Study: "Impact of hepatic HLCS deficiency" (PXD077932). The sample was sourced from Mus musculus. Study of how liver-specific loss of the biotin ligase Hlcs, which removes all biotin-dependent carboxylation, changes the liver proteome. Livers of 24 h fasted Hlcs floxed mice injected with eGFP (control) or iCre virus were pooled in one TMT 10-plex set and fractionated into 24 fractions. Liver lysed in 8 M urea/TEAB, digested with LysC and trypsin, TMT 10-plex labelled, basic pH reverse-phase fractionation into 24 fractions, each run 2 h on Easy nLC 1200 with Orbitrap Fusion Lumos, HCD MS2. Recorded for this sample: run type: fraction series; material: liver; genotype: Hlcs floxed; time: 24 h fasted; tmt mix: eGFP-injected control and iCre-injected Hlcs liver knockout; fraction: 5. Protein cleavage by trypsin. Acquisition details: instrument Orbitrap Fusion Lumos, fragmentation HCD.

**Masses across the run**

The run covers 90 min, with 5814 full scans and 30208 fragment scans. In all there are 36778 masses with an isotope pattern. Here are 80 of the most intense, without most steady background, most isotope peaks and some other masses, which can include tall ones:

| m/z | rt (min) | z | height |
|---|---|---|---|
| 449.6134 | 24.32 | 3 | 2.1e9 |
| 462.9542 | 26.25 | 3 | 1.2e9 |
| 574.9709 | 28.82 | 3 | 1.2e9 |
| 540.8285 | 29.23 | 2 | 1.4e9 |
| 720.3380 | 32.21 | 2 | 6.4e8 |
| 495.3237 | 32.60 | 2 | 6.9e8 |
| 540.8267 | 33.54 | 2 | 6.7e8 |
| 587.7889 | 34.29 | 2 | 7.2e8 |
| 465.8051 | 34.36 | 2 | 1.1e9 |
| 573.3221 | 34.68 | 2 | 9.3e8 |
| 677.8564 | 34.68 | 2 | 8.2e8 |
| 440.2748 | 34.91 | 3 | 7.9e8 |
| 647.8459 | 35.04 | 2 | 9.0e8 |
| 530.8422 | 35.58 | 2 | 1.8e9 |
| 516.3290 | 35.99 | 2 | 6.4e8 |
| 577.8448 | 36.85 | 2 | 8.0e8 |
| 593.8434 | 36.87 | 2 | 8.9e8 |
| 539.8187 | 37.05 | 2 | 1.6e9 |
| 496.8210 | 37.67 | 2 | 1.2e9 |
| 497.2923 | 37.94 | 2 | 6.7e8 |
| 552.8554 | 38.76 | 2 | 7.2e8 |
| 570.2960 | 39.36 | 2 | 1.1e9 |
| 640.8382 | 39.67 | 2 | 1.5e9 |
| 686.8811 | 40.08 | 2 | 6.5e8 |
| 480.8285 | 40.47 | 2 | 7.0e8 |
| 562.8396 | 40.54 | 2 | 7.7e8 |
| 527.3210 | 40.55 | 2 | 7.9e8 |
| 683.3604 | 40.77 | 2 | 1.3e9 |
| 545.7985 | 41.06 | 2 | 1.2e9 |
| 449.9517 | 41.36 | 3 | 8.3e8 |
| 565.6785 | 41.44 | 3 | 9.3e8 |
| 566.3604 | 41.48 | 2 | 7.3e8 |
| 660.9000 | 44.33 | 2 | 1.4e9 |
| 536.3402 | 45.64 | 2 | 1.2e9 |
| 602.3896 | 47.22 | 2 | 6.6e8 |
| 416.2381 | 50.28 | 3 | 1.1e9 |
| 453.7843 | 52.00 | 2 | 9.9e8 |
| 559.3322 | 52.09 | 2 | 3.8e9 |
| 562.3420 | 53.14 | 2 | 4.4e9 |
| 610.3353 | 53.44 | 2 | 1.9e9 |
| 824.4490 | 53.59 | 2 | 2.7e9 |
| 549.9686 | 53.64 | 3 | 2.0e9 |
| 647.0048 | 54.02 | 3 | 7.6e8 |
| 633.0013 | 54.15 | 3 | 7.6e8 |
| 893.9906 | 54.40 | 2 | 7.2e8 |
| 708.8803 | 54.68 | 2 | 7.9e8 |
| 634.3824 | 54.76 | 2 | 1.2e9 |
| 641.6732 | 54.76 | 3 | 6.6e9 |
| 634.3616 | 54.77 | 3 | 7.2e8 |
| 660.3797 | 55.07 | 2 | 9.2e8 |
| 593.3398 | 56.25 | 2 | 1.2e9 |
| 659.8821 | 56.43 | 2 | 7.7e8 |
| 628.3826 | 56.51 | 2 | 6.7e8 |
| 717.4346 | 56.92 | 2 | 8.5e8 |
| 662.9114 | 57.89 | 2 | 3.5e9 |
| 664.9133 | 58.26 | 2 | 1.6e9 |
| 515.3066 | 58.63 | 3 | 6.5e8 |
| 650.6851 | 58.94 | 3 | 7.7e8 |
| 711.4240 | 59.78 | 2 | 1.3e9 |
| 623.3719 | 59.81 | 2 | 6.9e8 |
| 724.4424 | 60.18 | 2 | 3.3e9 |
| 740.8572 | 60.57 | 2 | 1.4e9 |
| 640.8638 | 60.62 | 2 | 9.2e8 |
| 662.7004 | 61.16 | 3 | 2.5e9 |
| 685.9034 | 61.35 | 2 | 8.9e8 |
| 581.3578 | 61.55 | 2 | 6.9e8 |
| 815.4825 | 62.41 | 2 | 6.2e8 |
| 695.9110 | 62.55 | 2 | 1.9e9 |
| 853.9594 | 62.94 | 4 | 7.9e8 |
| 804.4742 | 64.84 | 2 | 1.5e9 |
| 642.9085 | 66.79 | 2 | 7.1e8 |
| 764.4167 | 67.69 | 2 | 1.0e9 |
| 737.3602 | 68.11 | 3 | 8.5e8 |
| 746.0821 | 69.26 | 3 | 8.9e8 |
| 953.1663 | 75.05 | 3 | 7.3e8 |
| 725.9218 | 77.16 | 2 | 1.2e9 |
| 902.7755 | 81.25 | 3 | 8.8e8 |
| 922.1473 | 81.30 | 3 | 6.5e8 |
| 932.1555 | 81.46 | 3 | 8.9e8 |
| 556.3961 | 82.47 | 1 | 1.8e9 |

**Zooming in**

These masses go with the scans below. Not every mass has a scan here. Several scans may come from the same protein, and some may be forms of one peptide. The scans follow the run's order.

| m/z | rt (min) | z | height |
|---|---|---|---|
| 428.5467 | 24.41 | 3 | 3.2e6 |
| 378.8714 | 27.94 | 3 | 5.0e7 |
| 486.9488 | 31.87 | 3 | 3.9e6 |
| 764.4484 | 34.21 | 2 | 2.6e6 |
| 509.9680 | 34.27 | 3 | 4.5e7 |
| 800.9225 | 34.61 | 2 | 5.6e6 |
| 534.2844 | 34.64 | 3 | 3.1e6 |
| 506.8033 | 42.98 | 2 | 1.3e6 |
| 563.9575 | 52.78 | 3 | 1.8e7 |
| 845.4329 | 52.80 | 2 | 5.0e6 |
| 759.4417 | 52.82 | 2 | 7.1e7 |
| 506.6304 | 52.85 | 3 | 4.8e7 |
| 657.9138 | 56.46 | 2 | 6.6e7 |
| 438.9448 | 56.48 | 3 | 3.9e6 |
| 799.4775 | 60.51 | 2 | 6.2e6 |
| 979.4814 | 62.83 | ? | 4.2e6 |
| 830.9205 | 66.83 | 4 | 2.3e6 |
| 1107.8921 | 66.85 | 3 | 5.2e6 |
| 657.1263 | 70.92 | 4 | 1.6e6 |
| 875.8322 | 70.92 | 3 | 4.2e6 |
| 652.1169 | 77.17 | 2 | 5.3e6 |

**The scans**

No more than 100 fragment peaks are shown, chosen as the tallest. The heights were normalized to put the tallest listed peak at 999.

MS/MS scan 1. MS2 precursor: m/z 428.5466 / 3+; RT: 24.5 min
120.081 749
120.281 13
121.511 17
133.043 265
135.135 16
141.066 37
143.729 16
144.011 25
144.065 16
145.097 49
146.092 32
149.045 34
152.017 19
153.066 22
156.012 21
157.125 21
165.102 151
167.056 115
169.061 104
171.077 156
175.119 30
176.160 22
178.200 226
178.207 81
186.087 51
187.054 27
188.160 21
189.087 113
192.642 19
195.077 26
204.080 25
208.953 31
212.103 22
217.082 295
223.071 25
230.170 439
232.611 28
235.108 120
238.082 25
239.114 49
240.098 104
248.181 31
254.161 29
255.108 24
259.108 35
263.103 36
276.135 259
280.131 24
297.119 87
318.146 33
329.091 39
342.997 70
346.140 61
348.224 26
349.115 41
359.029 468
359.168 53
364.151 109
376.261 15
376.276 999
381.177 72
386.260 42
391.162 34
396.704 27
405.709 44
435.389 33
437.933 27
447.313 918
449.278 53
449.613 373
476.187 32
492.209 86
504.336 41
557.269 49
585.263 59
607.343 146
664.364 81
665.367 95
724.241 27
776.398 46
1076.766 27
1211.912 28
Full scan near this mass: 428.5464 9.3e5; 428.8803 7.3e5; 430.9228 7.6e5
Identified fragments:
imm F: 120.081
imm C(cam): 133.043
internal QG: 186.087
a2: 189.087
b2: 217.082
tag ion: 230.170
internal DF-CO: 235.108
internal DF: 263.103
internal FQ: 276.135
b3-H2O: 346.140
b3: 364.151
y1: 376.276
internal DFQ: 391.162
y2: 447.313
b4: 492.209
y3: 607.343
y4: 664.364
Possible sequences:
- TDFQQGC[Carbamidomethyl]AK[TMT6plex], probability 99%

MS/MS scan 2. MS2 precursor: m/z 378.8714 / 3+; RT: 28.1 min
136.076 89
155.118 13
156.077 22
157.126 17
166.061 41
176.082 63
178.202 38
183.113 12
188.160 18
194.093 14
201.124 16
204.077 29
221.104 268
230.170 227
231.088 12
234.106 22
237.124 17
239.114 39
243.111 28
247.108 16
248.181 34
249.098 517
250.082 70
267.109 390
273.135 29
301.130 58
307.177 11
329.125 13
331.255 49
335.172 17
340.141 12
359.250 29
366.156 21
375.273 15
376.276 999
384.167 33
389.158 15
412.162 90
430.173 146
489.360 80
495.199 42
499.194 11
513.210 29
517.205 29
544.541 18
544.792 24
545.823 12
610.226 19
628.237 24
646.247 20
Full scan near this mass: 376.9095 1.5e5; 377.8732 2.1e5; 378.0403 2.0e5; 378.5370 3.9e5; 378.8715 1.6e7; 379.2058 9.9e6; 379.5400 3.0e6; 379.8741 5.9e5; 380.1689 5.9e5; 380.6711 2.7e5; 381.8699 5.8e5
Identified fragments:
imm Y: 136.076
tag ion: 230.170
a2: 239.114
b2-H2O: 249.098
b2: 267.109
internal HY-CO: 273.135
internal HY: 301.130
y1-NH3: 359.250
y1: 376.276
b3-H2O: 412.162
b3: 430.173
y2: 489.360
b4-H2O: 513.210
internal HYTD: 517.205
b5-H2O: 628.237
b5: 646.247
Possible sequences:
- EHYTDLK[TMT6plex], probability 95%

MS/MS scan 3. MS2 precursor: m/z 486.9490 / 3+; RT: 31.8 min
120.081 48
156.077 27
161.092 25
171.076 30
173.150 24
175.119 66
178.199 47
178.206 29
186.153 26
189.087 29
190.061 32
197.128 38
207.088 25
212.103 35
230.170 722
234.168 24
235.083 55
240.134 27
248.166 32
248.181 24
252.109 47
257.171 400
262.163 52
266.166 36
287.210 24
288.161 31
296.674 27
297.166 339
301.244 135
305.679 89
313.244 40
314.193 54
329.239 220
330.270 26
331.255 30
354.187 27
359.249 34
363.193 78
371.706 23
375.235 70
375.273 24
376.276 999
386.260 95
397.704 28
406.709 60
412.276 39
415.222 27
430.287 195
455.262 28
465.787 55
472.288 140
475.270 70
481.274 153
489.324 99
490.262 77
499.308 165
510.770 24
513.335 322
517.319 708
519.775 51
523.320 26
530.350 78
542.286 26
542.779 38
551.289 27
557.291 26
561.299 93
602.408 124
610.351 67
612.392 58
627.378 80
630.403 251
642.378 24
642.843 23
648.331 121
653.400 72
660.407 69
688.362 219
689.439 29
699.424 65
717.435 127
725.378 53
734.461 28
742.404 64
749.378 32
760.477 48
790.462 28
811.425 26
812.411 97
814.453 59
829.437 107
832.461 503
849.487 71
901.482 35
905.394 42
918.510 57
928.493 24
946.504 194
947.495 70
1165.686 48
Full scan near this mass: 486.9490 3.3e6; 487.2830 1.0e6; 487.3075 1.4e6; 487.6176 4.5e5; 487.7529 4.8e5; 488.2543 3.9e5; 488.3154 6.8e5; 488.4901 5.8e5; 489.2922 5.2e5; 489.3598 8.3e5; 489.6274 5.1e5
Identified fragments:
internal TS-CO: 161.092
internal TS-H2O: 171.076
internal TS: 189.087
tag ion: 230.170
internal NH: 252.109
y2(2+): 257.171
a1: 301.244
y3-NH3(2+): 305.679
y3(2+): 314.193
b1: 329.239
y1-NH3: 359.249
y4-NH3(2+): 363.193
y4(2+): 371.706
y1: 376.276
y5-NH3(2+): 406.709
b2-H2O: 412.276
y5(2+): 415.222
b2: 430.287
p-NH3(3+): 481.274
a3: 489.324
b3-H2O: 499.308
y2: 513.335
b3: 517.319
b8(2+): 542.286
y8-NH3(2+): 557.291
a4: 602.408
y3-NH3: 610.351
b4-H2O: 612.392
y3: 627.378
b4: 630.403
a5: 689.439
b5-H2O: 699.424
b5: 717.435
y4-NH3: 725.378
y4: 742.404
y5-H2O: 811.425
y5-NH3: 812.411
b6-H2O: 814.453
y5: 829.437
b6: 832.461
a7: 918.510
b7-H2O: 928.493
b7: 946.504
Possible sequences:
- [TMT6plex]-VTSLSDNHK[TMT6plex], probability 99%

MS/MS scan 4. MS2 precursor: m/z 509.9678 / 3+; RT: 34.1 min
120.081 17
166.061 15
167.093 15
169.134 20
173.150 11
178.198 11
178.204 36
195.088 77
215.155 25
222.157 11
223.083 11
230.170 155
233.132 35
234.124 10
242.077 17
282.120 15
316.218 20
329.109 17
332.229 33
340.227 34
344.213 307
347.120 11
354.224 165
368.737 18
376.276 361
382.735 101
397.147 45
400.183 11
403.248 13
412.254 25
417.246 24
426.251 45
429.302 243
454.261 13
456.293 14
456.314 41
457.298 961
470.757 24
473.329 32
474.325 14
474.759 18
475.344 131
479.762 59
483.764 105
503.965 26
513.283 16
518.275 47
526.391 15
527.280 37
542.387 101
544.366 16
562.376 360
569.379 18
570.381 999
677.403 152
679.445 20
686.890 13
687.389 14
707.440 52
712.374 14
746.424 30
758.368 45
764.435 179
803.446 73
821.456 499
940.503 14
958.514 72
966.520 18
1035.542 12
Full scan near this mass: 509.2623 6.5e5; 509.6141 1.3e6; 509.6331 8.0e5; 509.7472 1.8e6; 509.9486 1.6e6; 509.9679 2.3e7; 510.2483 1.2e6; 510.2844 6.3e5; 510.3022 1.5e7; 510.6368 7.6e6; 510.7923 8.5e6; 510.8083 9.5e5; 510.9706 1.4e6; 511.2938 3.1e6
Identified fragments:
internal HG-CO: 167.093
internal HG: 195.088
tag ion: 230.170
internal HGS: 282.120
a1: 316.218
b1: 344.213
internal GSDS: 347.120
b4(2+): 354.224
y1: 376.276
b5(2+): 382.735
internal HGSD: 397.147
b6-H2O(2+): 417.246
b6(2+): 426.251
a2: 429.302
b2: 457.298
y7-H2O(2+): 470.757
b7-H2O(2+): 474.759
y2: 475.344
y7(2+): 479.762
b7(2+): 483.764
p-H2O(3+): 503.965
b8-H2O(2+): 518.275
b8(2+): 527.280
a3: 542.387
y3-H2O: 544.366
y3: 562.376
b3: 570.381
y4: 677.403
a4: 679.445
b4: 707.440
y5-H2O: 746.424
y5: 764.435
y6-H2O: 803.446
y6: 821.456
y7-H2O: 940.503
y7: 958.514
b7: 966.520
b8-H2O: 1035.542
Possible sequences:
- [TMT6plex]-NIIHGSDSVK[TMT6plex], probability 99%

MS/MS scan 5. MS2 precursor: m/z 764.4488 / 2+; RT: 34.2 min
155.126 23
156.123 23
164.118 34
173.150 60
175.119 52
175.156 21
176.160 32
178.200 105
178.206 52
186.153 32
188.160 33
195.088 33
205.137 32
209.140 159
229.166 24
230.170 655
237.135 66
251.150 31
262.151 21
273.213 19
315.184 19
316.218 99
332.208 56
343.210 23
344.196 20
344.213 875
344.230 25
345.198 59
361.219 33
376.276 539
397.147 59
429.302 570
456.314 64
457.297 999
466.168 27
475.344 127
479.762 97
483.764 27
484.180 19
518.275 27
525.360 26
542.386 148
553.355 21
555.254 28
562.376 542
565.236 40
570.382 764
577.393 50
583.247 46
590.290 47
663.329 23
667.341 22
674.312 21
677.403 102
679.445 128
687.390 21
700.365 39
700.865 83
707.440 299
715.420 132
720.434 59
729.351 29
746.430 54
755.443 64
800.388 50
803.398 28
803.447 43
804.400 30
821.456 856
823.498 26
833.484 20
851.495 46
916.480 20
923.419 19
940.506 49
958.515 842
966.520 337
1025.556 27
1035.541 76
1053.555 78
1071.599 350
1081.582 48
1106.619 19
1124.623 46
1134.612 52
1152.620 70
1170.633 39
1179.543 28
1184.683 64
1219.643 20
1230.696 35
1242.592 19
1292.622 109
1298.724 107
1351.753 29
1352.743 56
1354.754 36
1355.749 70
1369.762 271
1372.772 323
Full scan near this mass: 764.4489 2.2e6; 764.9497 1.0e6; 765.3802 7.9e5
Same neutral mass as scan 4, at another charge and at about the same time. The peaks in common include scan 4's b7(2+), y1, y2, y3, y4, y6, y7 and y7(2+).
Identified fragments:
internal HG: 195.088
tag ion: 230.170
internal IH: 251.150
a1: 316.218
b1: 344.213
y1: 376.276
internal HGSD: 397.147
a2: 429.302
b2: 457.297
y2: 475.344
y7(2+): 479.762
b7(2+): 483.764
b8-H2O(2+): 518.275
a3: 542.386
b3-NH3: 553.355
y3: 562.376
b3: 570.382
y4: 677.403
a4: 679.445
b4: 707.440
y5-H2O: 746.430
p-H2O(2+): 755.443
y6-H2O: 803.447
y6: 821.456
a6: 823.498
b6-H2O: 833.484
b6: 851.495
y7-H2O: 940.506
y7: 958.515
b7: 966.520
a8: 1025.556
b8-H2O: 1035.541
b8: 1053.555
y8: 1071.599
a9: 1124.623
b9-H2O: 1134.612
b9: 1152.620
y9: 1184.683
Possible sequences:
- [TMT6plex]-NIIHGSDSVK[TMT6plex], probability 99%

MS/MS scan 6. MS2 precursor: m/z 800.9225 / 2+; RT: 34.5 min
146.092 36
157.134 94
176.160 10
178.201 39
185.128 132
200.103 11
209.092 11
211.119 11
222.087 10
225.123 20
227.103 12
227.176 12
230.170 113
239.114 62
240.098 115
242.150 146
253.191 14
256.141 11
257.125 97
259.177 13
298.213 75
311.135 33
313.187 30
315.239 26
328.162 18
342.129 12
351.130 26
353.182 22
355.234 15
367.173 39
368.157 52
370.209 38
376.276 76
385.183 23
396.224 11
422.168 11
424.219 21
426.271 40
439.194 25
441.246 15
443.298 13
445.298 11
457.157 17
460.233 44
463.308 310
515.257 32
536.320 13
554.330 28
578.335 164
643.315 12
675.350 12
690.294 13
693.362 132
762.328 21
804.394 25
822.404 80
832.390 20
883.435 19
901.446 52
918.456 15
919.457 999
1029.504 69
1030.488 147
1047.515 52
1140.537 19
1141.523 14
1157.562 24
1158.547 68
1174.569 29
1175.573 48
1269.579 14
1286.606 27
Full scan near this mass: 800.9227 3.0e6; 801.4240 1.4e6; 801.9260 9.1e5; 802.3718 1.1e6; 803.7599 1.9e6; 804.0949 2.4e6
Identified fragments:
a2: 157.134
b2: 185.128
internal PE-H2O: 209.092
internal PE: 227.103
internal LL: 227.176
tag ion: 230.170
internal LQ: 242.150
internal QQ: 257.125
b3: 298.213
internal PED: 342.129
internal LLQ: 355.234
internal LQQ: 370.209
y1: 376.276
internal QQQ: 385.183
b4: 426.271
y2-H2O: 445.298
internal PEDD: 457.157
y6(2+): 460.233
y2: 463.308
y7-H2O(2+): 515.257
b5-H2O: 536.320
b5: 554.330
y3: 578.335
y9-H2O(2+): 643.315
y4-H2O: 675.350
y4: 693.362
y5-H2O: 804.394
y5: 822.404
y6-H2O: 901.446
y6: 919.457
y7-H2O: 1029.504
y7-NH3: 1030.488
y7: 1047.515
y8-H2O: 1157.562
y8-NH3: 1158.547
y8: 1175.573
y9-NH3: 1286.606
Possible sequences:
- ALLQQQPEDDSK[TMT6plex], probability 99%

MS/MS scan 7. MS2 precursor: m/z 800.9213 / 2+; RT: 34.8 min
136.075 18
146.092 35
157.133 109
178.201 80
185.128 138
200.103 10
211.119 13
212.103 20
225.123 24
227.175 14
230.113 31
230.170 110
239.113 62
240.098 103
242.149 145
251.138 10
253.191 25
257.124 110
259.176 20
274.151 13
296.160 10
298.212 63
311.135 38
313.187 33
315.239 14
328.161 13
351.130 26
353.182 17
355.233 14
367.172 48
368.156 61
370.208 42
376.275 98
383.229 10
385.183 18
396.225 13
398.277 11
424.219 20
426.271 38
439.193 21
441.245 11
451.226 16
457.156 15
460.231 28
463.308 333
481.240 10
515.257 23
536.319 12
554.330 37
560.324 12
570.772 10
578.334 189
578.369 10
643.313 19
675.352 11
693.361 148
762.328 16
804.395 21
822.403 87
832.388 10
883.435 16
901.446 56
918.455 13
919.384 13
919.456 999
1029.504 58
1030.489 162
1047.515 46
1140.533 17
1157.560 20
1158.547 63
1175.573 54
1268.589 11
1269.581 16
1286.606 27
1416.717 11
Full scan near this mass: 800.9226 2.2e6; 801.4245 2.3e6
The same precursor as scan 6 and at about the same time. The peaks in common include that scan's y2, y3, y4, y5, y6, y6(2+), y7 and y8.
Identified fragments:
a2: 157.133
b2: 185.128
internal LL: 227.175
tag ion: 230.170
internal LQ: 242.149
internal QQ: 257.124
b3: 298.212
internal LLQ: 355.233
internal LQQ: 370.208
y1: 376.275
internal QQQ: 385.183
a4: 398.277
b4: 426.271
y6-H2O(2+): 451.226
internal PEDD: 457.156
y6(2+): 460.231
y2: 463.308
y7-H2O(2+): 515.257
b5-H2O: 536.319
b5: 554.330
y3-H2O: 560.324
y3: 578.334
y9-H2O(2+): 643.313
y4-H2O: 675.352
y4: 693.361
y5-H2O: 804.395
y5: 822.403
y6-H2O: 901.446
y6: 919.456
y7-H2O: 1029.504
y7-NH3: 1030.489
y7: 1047.515
y8-H2O: 1157.560
y8-NH3: 1158.547
y8: 1175.573
y9-NH3: 1286.606
y10: 1416.717
Possible sequences:
- ALLQQQPEDDSK[TMT6plex], probability 99%

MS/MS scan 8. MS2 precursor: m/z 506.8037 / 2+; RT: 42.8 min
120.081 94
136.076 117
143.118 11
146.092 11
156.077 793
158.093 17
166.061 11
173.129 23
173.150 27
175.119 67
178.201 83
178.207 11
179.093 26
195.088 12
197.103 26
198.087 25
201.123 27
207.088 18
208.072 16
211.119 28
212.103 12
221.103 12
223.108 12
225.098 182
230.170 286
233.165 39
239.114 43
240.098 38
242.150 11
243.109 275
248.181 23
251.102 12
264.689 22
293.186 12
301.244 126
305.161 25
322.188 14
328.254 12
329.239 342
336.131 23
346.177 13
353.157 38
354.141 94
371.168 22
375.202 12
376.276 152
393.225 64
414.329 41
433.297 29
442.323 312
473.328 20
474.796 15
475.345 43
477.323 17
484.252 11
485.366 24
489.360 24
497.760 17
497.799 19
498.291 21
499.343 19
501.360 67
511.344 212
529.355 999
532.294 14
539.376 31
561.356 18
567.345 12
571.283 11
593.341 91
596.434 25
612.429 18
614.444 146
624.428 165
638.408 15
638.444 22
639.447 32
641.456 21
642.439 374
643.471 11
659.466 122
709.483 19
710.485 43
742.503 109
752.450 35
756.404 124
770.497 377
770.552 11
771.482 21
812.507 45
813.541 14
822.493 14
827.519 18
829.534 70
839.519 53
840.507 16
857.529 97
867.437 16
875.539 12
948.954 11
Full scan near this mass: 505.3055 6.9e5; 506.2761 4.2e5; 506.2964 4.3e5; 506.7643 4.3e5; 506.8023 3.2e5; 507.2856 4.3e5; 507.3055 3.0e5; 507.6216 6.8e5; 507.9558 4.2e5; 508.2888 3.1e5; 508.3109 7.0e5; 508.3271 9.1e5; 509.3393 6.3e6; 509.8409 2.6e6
Identified fragments:
y1: 156.077
internal LS-CO: 173.129
internal LS: 201.123
y2-H2O: 225.098
tag ion: 230.170
internal IQ: 242.150
y2: 243.109
a1: 301.244
b1: 329.239
y3-H2O: 353.157
y3-NH3: 354.141
y3: 371.168
a2: 414.329
b2: 442.323
y4: 484.252
p-H2O(2+): 497.799
p-NH3(2+): 498.291
a3: 501.360
b3-H2O: 511.344
b3: 529.355
y5: 571.283
a4: 614.444
b4-H2O: 624.428
b4: 642.439
a5: 742.503
b5: 770.497
a6: 829.534
b6-H2O: 839.519
b6-NH3: 840.507
b6: 857.529
Possible sequences:
- [TMT6plex]-VLSIQSH, probability 99%

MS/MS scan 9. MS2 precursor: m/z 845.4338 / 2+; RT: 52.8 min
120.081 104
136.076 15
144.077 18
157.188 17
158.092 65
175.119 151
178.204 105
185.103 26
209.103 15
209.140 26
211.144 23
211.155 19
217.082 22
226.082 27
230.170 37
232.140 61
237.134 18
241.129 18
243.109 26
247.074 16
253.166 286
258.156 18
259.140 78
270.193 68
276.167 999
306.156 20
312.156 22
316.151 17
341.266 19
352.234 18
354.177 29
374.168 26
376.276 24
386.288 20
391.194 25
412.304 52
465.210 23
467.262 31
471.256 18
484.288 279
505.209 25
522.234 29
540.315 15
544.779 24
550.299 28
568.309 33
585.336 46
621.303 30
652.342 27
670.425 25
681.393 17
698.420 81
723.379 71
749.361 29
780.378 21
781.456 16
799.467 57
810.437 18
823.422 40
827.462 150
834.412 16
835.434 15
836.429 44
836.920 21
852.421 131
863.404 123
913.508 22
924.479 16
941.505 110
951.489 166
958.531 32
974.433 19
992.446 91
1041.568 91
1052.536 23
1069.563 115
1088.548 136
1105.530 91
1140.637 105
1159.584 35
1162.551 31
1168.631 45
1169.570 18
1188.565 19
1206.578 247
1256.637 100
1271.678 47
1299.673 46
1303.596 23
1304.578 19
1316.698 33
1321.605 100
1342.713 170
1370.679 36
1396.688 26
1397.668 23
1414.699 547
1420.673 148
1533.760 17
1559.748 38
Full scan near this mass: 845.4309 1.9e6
Identified fragments:
y1-NH3: 158.092
y1: 175.119
internal DT: 217.082
internal NQ: 243.109
internal MD: 247.074
b2-NH3: 253.166
y2-H2O: 258.156
y2-NH3: 259.140
b2: 270.193
y2: 276.167
internal VDT: 316.151
a3: 341.266
b3-NH3: 352.234
y3-NH3: 374.168
y3: 391.194
b4-NH3: 467.262
b8(2+): 471.256
b4: 484.288
y4-NH3: 505.209
y4: 522.234
b5-NH3: 568.309
b5: 585.336
y5: 621.303
a6: 670.425
b6-NH3: 681.393
b6: 698.420
y6: 749.361
y13-NH3(2+): 780.378
a7: 799.467
b7-NH3: 810.437
b7: 827.462
p-H2O(2+): 836.429
p-NH3(2+): 836.920
y7: 863.404
a8: 913.508
b8-NH3: 924.479
b8: 941.505
y8-H2O: 974.433
y8: 992.446
a9: 1041.568
b9-NH3: 1052.536
b9: 1069.563
y9: 1105.530
a10: 1140.637
b10: 1168.631
y10-H2O: 1188.565
y10: 1206.578
a11: 1271.678
b11: 1299.673
y11-H2O: 1303.596
y11-NH3: 1304.578
y11: 1321.605
b12-H2O: 1396.688
b12-NH3: 1397.668
b12: 1414.699
y12: 1420.673
y13-NH3: 1559.748
Possible sequences:
- IRVDTLENQVMDTR, probability 99%

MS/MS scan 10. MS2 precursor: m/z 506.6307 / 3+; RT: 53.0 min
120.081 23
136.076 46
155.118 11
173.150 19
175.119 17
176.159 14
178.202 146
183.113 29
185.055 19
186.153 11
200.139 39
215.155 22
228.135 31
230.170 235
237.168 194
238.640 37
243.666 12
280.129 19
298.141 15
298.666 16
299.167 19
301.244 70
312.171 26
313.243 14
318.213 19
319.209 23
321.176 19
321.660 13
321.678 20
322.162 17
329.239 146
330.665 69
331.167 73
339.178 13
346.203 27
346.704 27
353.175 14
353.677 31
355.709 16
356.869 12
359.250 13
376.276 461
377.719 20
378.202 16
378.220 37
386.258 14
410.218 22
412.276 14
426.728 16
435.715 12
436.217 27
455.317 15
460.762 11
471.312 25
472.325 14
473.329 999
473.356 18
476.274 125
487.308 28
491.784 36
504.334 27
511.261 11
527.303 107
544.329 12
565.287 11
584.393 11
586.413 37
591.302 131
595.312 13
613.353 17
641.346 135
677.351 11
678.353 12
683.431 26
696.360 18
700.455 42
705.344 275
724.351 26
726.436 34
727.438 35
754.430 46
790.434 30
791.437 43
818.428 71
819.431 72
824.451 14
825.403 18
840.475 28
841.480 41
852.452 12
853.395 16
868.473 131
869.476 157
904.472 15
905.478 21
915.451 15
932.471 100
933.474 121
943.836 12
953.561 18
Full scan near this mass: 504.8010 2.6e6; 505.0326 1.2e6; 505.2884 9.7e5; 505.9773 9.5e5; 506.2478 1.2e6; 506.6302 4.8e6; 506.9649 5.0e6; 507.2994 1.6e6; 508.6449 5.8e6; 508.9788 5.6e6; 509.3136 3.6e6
Identified fragments:
internal NL-CO: 200.139
internal NL: 228.135
tag ion: 230.170
y2(2+): 237.168
a1: 301.244
b1: 329.239
y1-NH3: 359.250
y1: 376.276
b2-CH4SO: 412.276
y2-H2O: 455.317
y2: 473.329
b2: 476.274
b3-CH4SO: 527.303
y3: 586.413
b3: 591.302
b4-CH4SO: 641.346
a4: 677.351
y4-NH3: 683.431
y4: 700.455
b4: 705.344
b5-CH4SO: 754.430
a5: 790.434
b5: 818.428
b5 isotope: 819.431
b6-CH4SO: 868.473
a6: 904.472
b6-NH3: 915.451
b6: 932.471
Possible sequences:
- [TMT6plex]-VM[Oxidation]DNLNLPK[TMT6plex], probability 99%

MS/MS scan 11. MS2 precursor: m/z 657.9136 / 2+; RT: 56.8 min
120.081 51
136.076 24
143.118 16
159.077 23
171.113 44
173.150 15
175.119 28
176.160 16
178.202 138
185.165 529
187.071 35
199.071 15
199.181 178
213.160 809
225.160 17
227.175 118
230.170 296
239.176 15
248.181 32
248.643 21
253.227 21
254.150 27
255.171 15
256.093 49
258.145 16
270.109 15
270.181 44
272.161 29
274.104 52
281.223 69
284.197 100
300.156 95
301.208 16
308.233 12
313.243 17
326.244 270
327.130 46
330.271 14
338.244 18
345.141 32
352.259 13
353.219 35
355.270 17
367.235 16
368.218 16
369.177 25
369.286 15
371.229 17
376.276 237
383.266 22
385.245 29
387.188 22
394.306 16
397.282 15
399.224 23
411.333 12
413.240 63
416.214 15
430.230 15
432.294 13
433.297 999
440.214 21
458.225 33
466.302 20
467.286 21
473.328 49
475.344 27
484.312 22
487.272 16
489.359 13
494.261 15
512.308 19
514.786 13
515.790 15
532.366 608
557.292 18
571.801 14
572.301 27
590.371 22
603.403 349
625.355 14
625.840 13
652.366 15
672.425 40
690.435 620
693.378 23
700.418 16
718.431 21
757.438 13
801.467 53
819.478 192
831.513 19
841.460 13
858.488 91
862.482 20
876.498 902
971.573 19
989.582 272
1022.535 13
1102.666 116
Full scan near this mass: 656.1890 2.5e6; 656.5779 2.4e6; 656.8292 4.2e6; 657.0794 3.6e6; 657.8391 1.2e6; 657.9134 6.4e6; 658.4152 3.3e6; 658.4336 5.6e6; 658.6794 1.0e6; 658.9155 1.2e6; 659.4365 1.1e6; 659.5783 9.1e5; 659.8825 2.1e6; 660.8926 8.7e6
Identified fragments:
internal LG-CO: 143.118
internal SA: 159.077
internal LG: 171.113
a2: 185.165
internal GE: 187.071
internal LL-CO: 199.181
b2: 213.160
internal LL: 227.175
tag ion: 230.170
internal GES-H2O: 256.093
internal SAV: 258.145
internal GES: 274.104
internal LLG: 284.197
internal LGE: 300.156
b3-H2O: 308.233
b3: 326.244
internal GESA: 345.141
y1: 376.276
internal VLLG: 383.266
internal LGES: 387.188
internal LLGE: 413.240
y2: 433.297
y3: 532.366
y4: 603.403
y5-H2O: 672.425
y5: 690.435
y6-H2O: 801.467
y6: 819.478
y7-H2O: 858.488
y7: 876.498
y8-H2O: 971.573
y8: 989.582
y9: 1102.666
Possible sequences:
- LVLLGESAVGK[TMT6plex], probability 99%

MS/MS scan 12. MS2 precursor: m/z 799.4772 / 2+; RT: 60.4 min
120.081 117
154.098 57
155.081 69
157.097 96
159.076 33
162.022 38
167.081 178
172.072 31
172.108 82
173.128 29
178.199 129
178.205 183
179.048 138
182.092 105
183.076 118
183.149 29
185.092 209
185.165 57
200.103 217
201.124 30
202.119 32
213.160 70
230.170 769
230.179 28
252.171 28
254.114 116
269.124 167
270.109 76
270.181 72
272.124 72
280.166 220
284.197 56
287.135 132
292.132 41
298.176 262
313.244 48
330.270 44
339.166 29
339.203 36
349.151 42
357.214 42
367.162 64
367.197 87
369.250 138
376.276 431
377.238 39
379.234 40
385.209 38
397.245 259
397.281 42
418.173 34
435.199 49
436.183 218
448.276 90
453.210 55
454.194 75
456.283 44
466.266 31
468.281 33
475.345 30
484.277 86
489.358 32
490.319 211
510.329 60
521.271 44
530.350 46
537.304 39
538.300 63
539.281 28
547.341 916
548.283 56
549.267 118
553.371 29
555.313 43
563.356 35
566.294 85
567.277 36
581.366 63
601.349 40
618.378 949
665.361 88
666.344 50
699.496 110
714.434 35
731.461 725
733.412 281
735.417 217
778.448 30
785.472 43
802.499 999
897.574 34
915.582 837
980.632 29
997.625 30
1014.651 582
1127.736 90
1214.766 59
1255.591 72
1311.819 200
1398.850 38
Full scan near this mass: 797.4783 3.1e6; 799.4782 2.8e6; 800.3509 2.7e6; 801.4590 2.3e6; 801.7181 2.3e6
Identified fragments:
internal SP-CO: 157.097
internal AS: 159.076
internal SP-H2O: 167.081
internal GN: 172.072
a2: 172.108
internal SI-CO: 173.128
b2-H2O: 182.092
b2-NH3: 183.076
internal SP: 185.092
internal IV-CO: 185.165
b2: 200.103
internal SI: 201.124
internal IV: 213.160
tag ion: 230.170
internal SPS-H2O: 254.114
b3-H2O: 269.124
b3-NH3: 270.109
internal SPS: 272.124
internal PSI-H2O: 280.166
internal VIA: 284.197
b3: 287.135
internal PSI: 298.176
b4-NH3: 367.162
internal IALA: 369.250
y1: 376.276
internal SPSI: 385.209
internal PSIV: 397.245
internal IVIA: 397.281
b5-H2O: 453.210
b5-NH3: 454.194
y2: 490.319
internal PSIVI: 510.329
y3: 547.341
b6-H2O: 566.294
b6-NH3: 567.277
internal PSIVIA: 581.366
y4-NH3: 601.349
y4: 618.378
b7-H2O: 665.361
b7-NH3: 666.344
y5-NH3: 714.434
y5: 731.461
b8-H2O: 778.448
y6-NH3: 785.472
y6: 802.499
y7: 915.582
y8-NH3: 997.625
y8: 1014.651
y9: 1127.736
y10: 1214.766
y11: 1311.819
y12: 1398.850
Possible sequences:
- QASPSIVIALAGNK[TMT6plex], probability 99%

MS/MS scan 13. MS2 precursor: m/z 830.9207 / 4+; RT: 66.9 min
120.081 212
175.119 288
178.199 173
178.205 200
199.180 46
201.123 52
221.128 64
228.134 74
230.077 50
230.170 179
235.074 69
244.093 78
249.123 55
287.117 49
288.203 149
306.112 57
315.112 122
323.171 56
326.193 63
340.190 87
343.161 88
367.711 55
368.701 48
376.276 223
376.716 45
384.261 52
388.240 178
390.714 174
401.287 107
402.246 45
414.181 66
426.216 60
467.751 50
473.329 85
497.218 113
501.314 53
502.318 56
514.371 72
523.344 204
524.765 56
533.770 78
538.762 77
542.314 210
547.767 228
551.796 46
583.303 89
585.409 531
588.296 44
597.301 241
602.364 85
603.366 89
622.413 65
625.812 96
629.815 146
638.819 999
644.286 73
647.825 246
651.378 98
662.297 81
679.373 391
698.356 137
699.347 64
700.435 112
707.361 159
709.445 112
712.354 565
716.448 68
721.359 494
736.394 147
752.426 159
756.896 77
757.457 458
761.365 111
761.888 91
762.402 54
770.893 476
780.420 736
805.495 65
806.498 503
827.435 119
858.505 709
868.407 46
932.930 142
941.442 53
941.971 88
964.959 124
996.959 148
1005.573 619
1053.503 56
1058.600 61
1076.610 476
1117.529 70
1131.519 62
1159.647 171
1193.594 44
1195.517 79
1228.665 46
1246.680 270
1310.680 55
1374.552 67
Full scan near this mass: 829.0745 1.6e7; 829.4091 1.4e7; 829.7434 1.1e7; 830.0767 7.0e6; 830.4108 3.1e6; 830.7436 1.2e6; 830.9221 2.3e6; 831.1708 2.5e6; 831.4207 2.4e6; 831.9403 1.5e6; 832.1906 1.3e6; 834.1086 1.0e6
Identified fragments:
imm F: 120.081
y1: 175.119
internal VT: 201.123
internal TF-CO: 221.128
internal LN: 228.134
internal ND: 230.077
tag ion: 230.170
internal SM[Oxidation]: 235.074
internal DQ: 244.093
internal TF: 249.123
y2: 288.203
internal SM[Oxidation]A: 306.112
internal PGC[Carbamidomethyl]: 315.112
b5(2+): 340.190
internal LND: 343.161
y3-NH3: 384.261
b2: 388.240
b6(2+): 390.714
y3: 401.287
internal PGC[Carbamidomethyl]V: 414.181
b8(2+): 467.751
y4: 514.371
b9-H2O(2+): 538.762
b4: 542.314
b9(2+): 547.767
y5: 585.409
b10-H2O(2+): 588.296
b10(2+): 597.301
b11-H2O(2+): 638.819
b11(2+): 647.825
a5: 651.378
internal PGC[Carbamidomethyl]VTF: 662.297
b5: 679.373
y6: 700.435
b12-H2O(2+): 712.354
b12(2+): 721.359
a6: 752.426
y7: 757.457
b13-H2O(2+): 761.888
b13(2+): 770.893
b6: 780.420
b14(2+): 827.435
y8: 858.505
b16(2+): 941.971
y9: 1005.573
y10-H2O: 1058.600
y10: 1076.610
y11-CH4SO: 1159.647
b10: 1193.594
y12-CH4SO: 1246.680
y12: 1310.680
Possible sequences:
- [TMT6plex]-ASPGHTPGC[Carbamidomethyl]VTFVLNDQSM[Oxidation]AFTGDALLIR, probability 99%

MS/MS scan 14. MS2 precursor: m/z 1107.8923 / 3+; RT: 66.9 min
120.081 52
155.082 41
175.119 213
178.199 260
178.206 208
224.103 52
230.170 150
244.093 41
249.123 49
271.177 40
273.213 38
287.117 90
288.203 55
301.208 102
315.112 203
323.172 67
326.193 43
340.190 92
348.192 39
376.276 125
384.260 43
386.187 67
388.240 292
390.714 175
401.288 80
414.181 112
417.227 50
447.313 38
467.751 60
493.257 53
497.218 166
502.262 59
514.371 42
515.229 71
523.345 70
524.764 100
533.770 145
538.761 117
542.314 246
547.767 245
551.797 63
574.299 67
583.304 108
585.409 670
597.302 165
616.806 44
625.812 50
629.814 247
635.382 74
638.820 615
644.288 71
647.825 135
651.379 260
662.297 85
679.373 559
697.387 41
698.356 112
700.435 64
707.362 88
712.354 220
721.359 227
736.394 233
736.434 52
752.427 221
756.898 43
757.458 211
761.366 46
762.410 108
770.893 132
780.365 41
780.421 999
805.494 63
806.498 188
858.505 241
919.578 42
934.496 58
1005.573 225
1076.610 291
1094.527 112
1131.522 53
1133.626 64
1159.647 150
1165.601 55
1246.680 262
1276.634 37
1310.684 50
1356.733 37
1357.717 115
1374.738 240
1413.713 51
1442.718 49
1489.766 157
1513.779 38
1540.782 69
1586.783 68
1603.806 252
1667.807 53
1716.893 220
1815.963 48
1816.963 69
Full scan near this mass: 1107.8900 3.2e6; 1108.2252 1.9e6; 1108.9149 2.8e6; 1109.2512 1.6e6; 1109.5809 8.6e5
Identified fragments:
imm F: 120.081
internal PG: 155.082
y1: 175.119
tag ion: 230.170
internal DQ: 244.093
internal TF: 249.123
y2-NH3: 271.177
a1: 273.213
y2: 288.203
b1: 301.208
internal PGC[Carbamidomethyl]: 315.112
b5(2+): 340.190
internal VTF: 348.192
y3-NH3: 384.260
b2: 388.240
b6(2+): 390.714
y3: 401.288
internal PGC[Carbamidomethyl]V: 414.181
b8(2+): 467.751
y4: 514.371
internal PGC[Carbamidomethyl]VT: 515.229
b9-H2O(2+): 538.761
b4: 542.314
b9(2+): 547.767
y5: 585.409
b10(2+): 597.302
b11-H2O(2+): 638.820
b11(2+): 647.825
a5: 651.379
internal PGC[Carbamidomethyl]VTF: 662.297
b5: 679.373
y6: 700.435
b12-H2O(2+): 712.354
b12(2+): 721.359
a6: 752.427
y7: 757.458
b6-H2O: 762.410
b13(2+): 770.893
b6: 780.421
y8: 858.505
b8: 934.496
y9: 1005.573
y10: 1076.610
b9: 1094.527
y11-CH4SO: 1159.647
y12-CH4SO: 1246.680
b11-H2O: 1276.634
y12: 1310.684
y13-CH4SO: 1374.738
y14-CH4SO: 1489.766
b13: 1540.782
y15-CH4SO: 1603.806
y15: 1667.807
y16-CH4SO: 1716.893
y17-CH4SO: 1815.963
y17-CH4SO isotope: 1816.963
Possible sequences:
- [TMT6plex]-ASPGHTPGC[Carbamidomethyl]VTFVLNDQSM[Oxidation]AFTGDALLIR at M+1, probability 99%

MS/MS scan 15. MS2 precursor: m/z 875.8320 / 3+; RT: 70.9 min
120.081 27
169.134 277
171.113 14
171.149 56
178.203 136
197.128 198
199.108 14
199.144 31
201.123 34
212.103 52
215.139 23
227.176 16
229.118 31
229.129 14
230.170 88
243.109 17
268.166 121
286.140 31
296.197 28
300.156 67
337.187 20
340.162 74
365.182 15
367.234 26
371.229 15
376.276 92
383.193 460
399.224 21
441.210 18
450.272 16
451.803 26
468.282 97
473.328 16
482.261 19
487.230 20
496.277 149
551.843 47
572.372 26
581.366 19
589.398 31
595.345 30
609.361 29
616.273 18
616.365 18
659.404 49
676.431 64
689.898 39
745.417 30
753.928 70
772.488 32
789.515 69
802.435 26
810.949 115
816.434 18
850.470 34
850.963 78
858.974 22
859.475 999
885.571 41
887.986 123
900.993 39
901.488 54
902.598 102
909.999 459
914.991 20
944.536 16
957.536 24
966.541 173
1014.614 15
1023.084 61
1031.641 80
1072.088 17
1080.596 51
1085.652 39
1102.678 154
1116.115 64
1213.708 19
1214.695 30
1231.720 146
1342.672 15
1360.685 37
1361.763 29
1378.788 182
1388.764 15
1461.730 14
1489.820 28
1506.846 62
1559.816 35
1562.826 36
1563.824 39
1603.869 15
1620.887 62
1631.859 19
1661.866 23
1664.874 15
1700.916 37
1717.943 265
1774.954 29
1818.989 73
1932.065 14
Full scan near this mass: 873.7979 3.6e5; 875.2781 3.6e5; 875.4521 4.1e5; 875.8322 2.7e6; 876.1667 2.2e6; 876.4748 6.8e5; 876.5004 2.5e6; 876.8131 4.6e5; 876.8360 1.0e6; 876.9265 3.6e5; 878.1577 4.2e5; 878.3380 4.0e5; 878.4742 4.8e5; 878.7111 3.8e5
Identified fragments:
imm F: 120.081
internal VP-CO: 169.134
internal VA: 171.113
a2: 171.149
internal VP: 197.128
internal TP: 199.108
b2: 199.144
internal LS: 201.123
internal PN: 212.103
internal IT: 215.139
internal II: 227.176
internal DI: 229.118
tag ion: 230.170
internal NQ: 243.109
internal PVA: 268.166
internal VAD: 286.140
b3: 296.197
internal ADI: 300.156
internal PNQ: 340.162
internal VPVA: 367.234
internal LLSG: 371.229
y1: 376.276
internal PVAD: 383.193
internal VADI: 399.224
internal TPNQ: 441.210
y6(2+): 451.803
internal PNQF: 487.230
internal PVADI: 496.277
y8(2+): 551.843
y3-NH3: 572.372
y3: 589.398
internal PVADII: 609.361
internal PNQFE: 616.273
y9(2+): 616.365
y4-NH3: 659.404
y4: 676.431
y10(2+): 689.898
y11-NH3(2+): 745.417
y11(2+): 753.928
y5-NH3: 772.488
y5: 789.515
y12-NH3(2+): 802.435
y12(2+): 810.949
y13-H2O(2+): 850.470
y13-NH3(2+): 850.963
y13(2+): 859.475
y6-NH3: 885.571
y14-H2O(2+): 900.993
y14-NH3(2+): 901.488
y6: 902.598
y14(2+): 909.999
y15-H2O(2+): 957.536
y15(2+): 966.541
y7-NH3: 1014.614
y16(2+): 1023.084
y7: 1031.641
y17-NH3(2+): 1072.088
y17(2+): 1080.596
y8-NH3: 1085.652
y8: 1102.678
y18(2+): 1116.115
y9-H2O: 1213.708
y9-NH3: 1214.695
y9: 1231.720
y10-NH3: 1361.763
y10: 1378.788
y11-NH3: 1489.820
y11: 1506.846
y12-NH3: 1603.869
y12: 1620.887
y13-NH3: 1700.916
y13: 1717.943
y14: 1818.989
y15: 1932.065
Possible sequences:
- VVPVADIITPNQFEAELLSGRK[TMT6plex], probability 99%

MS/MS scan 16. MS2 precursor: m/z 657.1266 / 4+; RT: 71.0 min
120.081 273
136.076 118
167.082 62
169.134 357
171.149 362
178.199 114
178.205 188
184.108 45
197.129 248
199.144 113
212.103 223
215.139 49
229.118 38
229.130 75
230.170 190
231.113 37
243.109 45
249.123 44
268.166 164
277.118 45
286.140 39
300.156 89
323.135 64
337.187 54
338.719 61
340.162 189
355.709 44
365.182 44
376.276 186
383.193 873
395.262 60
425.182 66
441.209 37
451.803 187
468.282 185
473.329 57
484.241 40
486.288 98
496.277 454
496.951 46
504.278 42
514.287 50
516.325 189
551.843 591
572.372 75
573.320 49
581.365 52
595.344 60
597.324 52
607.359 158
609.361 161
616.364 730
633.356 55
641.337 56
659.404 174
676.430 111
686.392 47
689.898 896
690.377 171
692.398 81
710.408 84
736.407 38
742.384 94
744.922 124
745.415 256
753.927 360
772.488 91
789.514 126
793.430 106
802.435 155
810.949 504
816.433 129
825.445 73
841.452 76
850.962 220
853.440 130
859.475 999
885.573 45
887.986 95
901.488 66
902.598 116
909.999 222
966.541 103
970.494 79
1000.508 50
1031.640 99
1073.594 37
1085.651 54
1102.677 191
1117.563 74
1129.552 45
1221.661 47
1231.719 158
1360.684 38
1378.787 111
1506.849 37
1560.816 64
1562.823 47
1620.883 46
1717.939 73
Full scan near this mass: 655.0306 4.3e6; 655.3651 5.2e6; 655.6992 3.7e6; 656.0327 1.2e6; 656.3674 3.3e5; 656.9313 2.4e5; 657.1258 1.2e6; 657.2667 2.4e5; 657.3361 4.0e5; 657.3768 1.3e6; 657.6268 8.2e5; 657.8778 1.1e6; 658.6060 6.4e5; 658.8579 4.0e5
Same neutral mass as scan 15, in a different charge state and at about the same time. Recurring here: that scan's y11, y11(2+), y12, y12(2+), y13, y13(2+), y14(2+) and y15(2+).
Identified fragments:
imm F: 120.081
internal VP-CO: 169.134
a2: 171.149
internal PN-CO: 184.108
internal VP: 197.129
b2: 199.144
internal PN: 212.103
internal IT: 215.139
internal DI: 229.118
tag ion: 230.170
internal NQ: 243.109
internal FE-CO: 249.123
internal PVA: 268.166
internal FE: 277.118
internal VAD: 286.140
internal ADI: 300.156
y4(2+): 338.719
internal PNQ: 340.162
y1: 376.276
internal PVAD: 383.193
b4: 395.262
internal TPNQ: 441.209
y6(2+): 451.803
internal PVADI: 496.277
y7(2+): 516.325
y8(2+): 551.843
y3-NH3: 572.372
y13(3+): 573.320
y9-H2O(2+): 607.359
internal PVADII: 609.361
y9(2+): 616.364
y4-NH3: 659.404
y4: 676.430
y10(2+): 689.898
y11-H2O(2+): 744.922
y11-NH3(2+): 745.415
y11(2+): 753.927
y5-NH3: 772.488
y5: 789.514
y12-NH3(2+): 802.435
y12(2+): 810.949
y13-NH3(2+): 850.962
y13(2+): 859.475
y6-NH3: 885.573
y14-NH3(2+): 901.488
y6: 902.598
y14(2+): 909.999
y15(2+): 966.541
y7: 1031.640
y8-NH3: 1085.651
y8: 1102.677
y9: 1231.719
y10: 1378.787
y11: 1506.849
y12: 1620.883
y13: 1717.939
Possible sequences:
- VVPVADIITPNQFEAELLSGRK[TMT6plex], probability 99%

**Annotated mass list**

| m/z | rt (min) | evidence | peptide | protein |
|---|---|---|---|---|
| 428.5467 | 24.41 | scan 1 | TDFQQGC[Carbamidomethyl]AK[TMT6plex] | Ethe1 |
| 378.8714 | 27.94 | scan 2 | EHYTDLK[TMT6plex] | Nme1 |
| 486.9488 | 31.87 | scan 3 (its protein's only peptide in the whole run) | [TMT6plex]-VTSLSDNHK[TMT6plex] | Maip1 (rests on one peptide) |
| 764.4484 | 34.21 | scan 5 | [TMT6plex]-NIIHGSDSVK[TMT6plex] | Nme1 |
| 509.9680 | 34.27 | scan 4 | [TMT6plex]-NIIHGSDSVK[TMT6plex] | Nme1 |
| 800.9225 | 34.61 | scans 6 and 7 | ALLQQQPEDDSK[TMT6plex] | Srp68 |
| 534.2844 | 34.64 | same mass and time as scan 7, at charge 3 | ALLQQQPEDDSK[TMT6plex] | Srp68 |
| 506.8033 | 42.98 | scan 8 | [TMT6plex]-VLSIQSH | Pdxk |
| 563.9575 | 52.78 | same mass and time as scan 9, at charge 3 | IRVDTLENQVMDTR | Gstm3 |
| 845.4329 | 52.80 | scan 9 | IRVDTLENQVMDTR | Gstm3 |
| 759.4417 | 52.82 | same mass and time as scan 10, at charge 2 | [TMT6plex]-VM[Oxidation]DNLNLPK[TMT6plex] | Ethe1 |
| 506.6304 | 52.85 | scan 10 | [TMT6plex]-VM[Oxidation]DNLNLPK[TMT6plex] | Ethe1 |
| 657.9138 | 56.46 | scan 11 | LVLLGESAVGK[TMT6plex] | Rab5b (or a close relative) |
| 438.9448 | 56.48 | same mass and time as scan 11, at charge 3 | LVLLGESAVGK[TMT6plex] | Rab5b (or a close relative) |
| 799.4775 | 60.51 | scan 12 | QASPSIVIALAGNK[TMT6plex] | Rab5b |
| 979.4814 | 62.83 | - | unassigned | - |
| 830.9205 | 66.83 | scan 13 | [TMT6plex]-ASPGHTPGC[Carbamidomethyl]VTFVLNDQSM[Oxidation]AFTGDALLIR | Ethe1 |
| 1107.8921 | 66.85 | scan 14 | [TMT6plex]-ASPGHTPGC[Carbamidomethyl]VTFVLNDQSM[Oxidation]AFTGDALLIR at M+1 | Ethe1 |
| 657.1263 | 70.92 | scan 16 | VVPVADIITPNQFEAELLSGRK[TMT6plex] | Pdxk |
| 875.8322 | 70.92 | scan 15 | VVPVADIITPNQFEAELLSGRK[TMT6plex] | Pdxk |
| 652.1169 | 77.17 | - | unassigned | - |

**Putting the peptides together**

- Scans 1, 10, 13 and 14: 3 peptides of Persulfide dioxygenase ETHE1, mitochondrial (Ethe1, Q9DCM0). These scans cover residues 131-159, 164-172 and 225-233 of its 254 residues.
- Scans 2, 4 and 5: 2 peptides of Nucleoside diphosphate kinase A (Nme1, P15532). These scans cover residues 50-56 and 115-124 of its 152 residues.
- Scans 8, 15 and 16: 2 peptides of Pyridoxal kinase (Pdxk, Q8K183). These scans cover residues 7-13 and 140-161 of its 312 residues.
- Scans 11 and 12: 2 peptides of Ras-related protein Rab-5B (Rab5b, P61021). These scans cover residues 23-33 and 121-134 of its 215 residues. 1 of the peptides could also come from a close relative.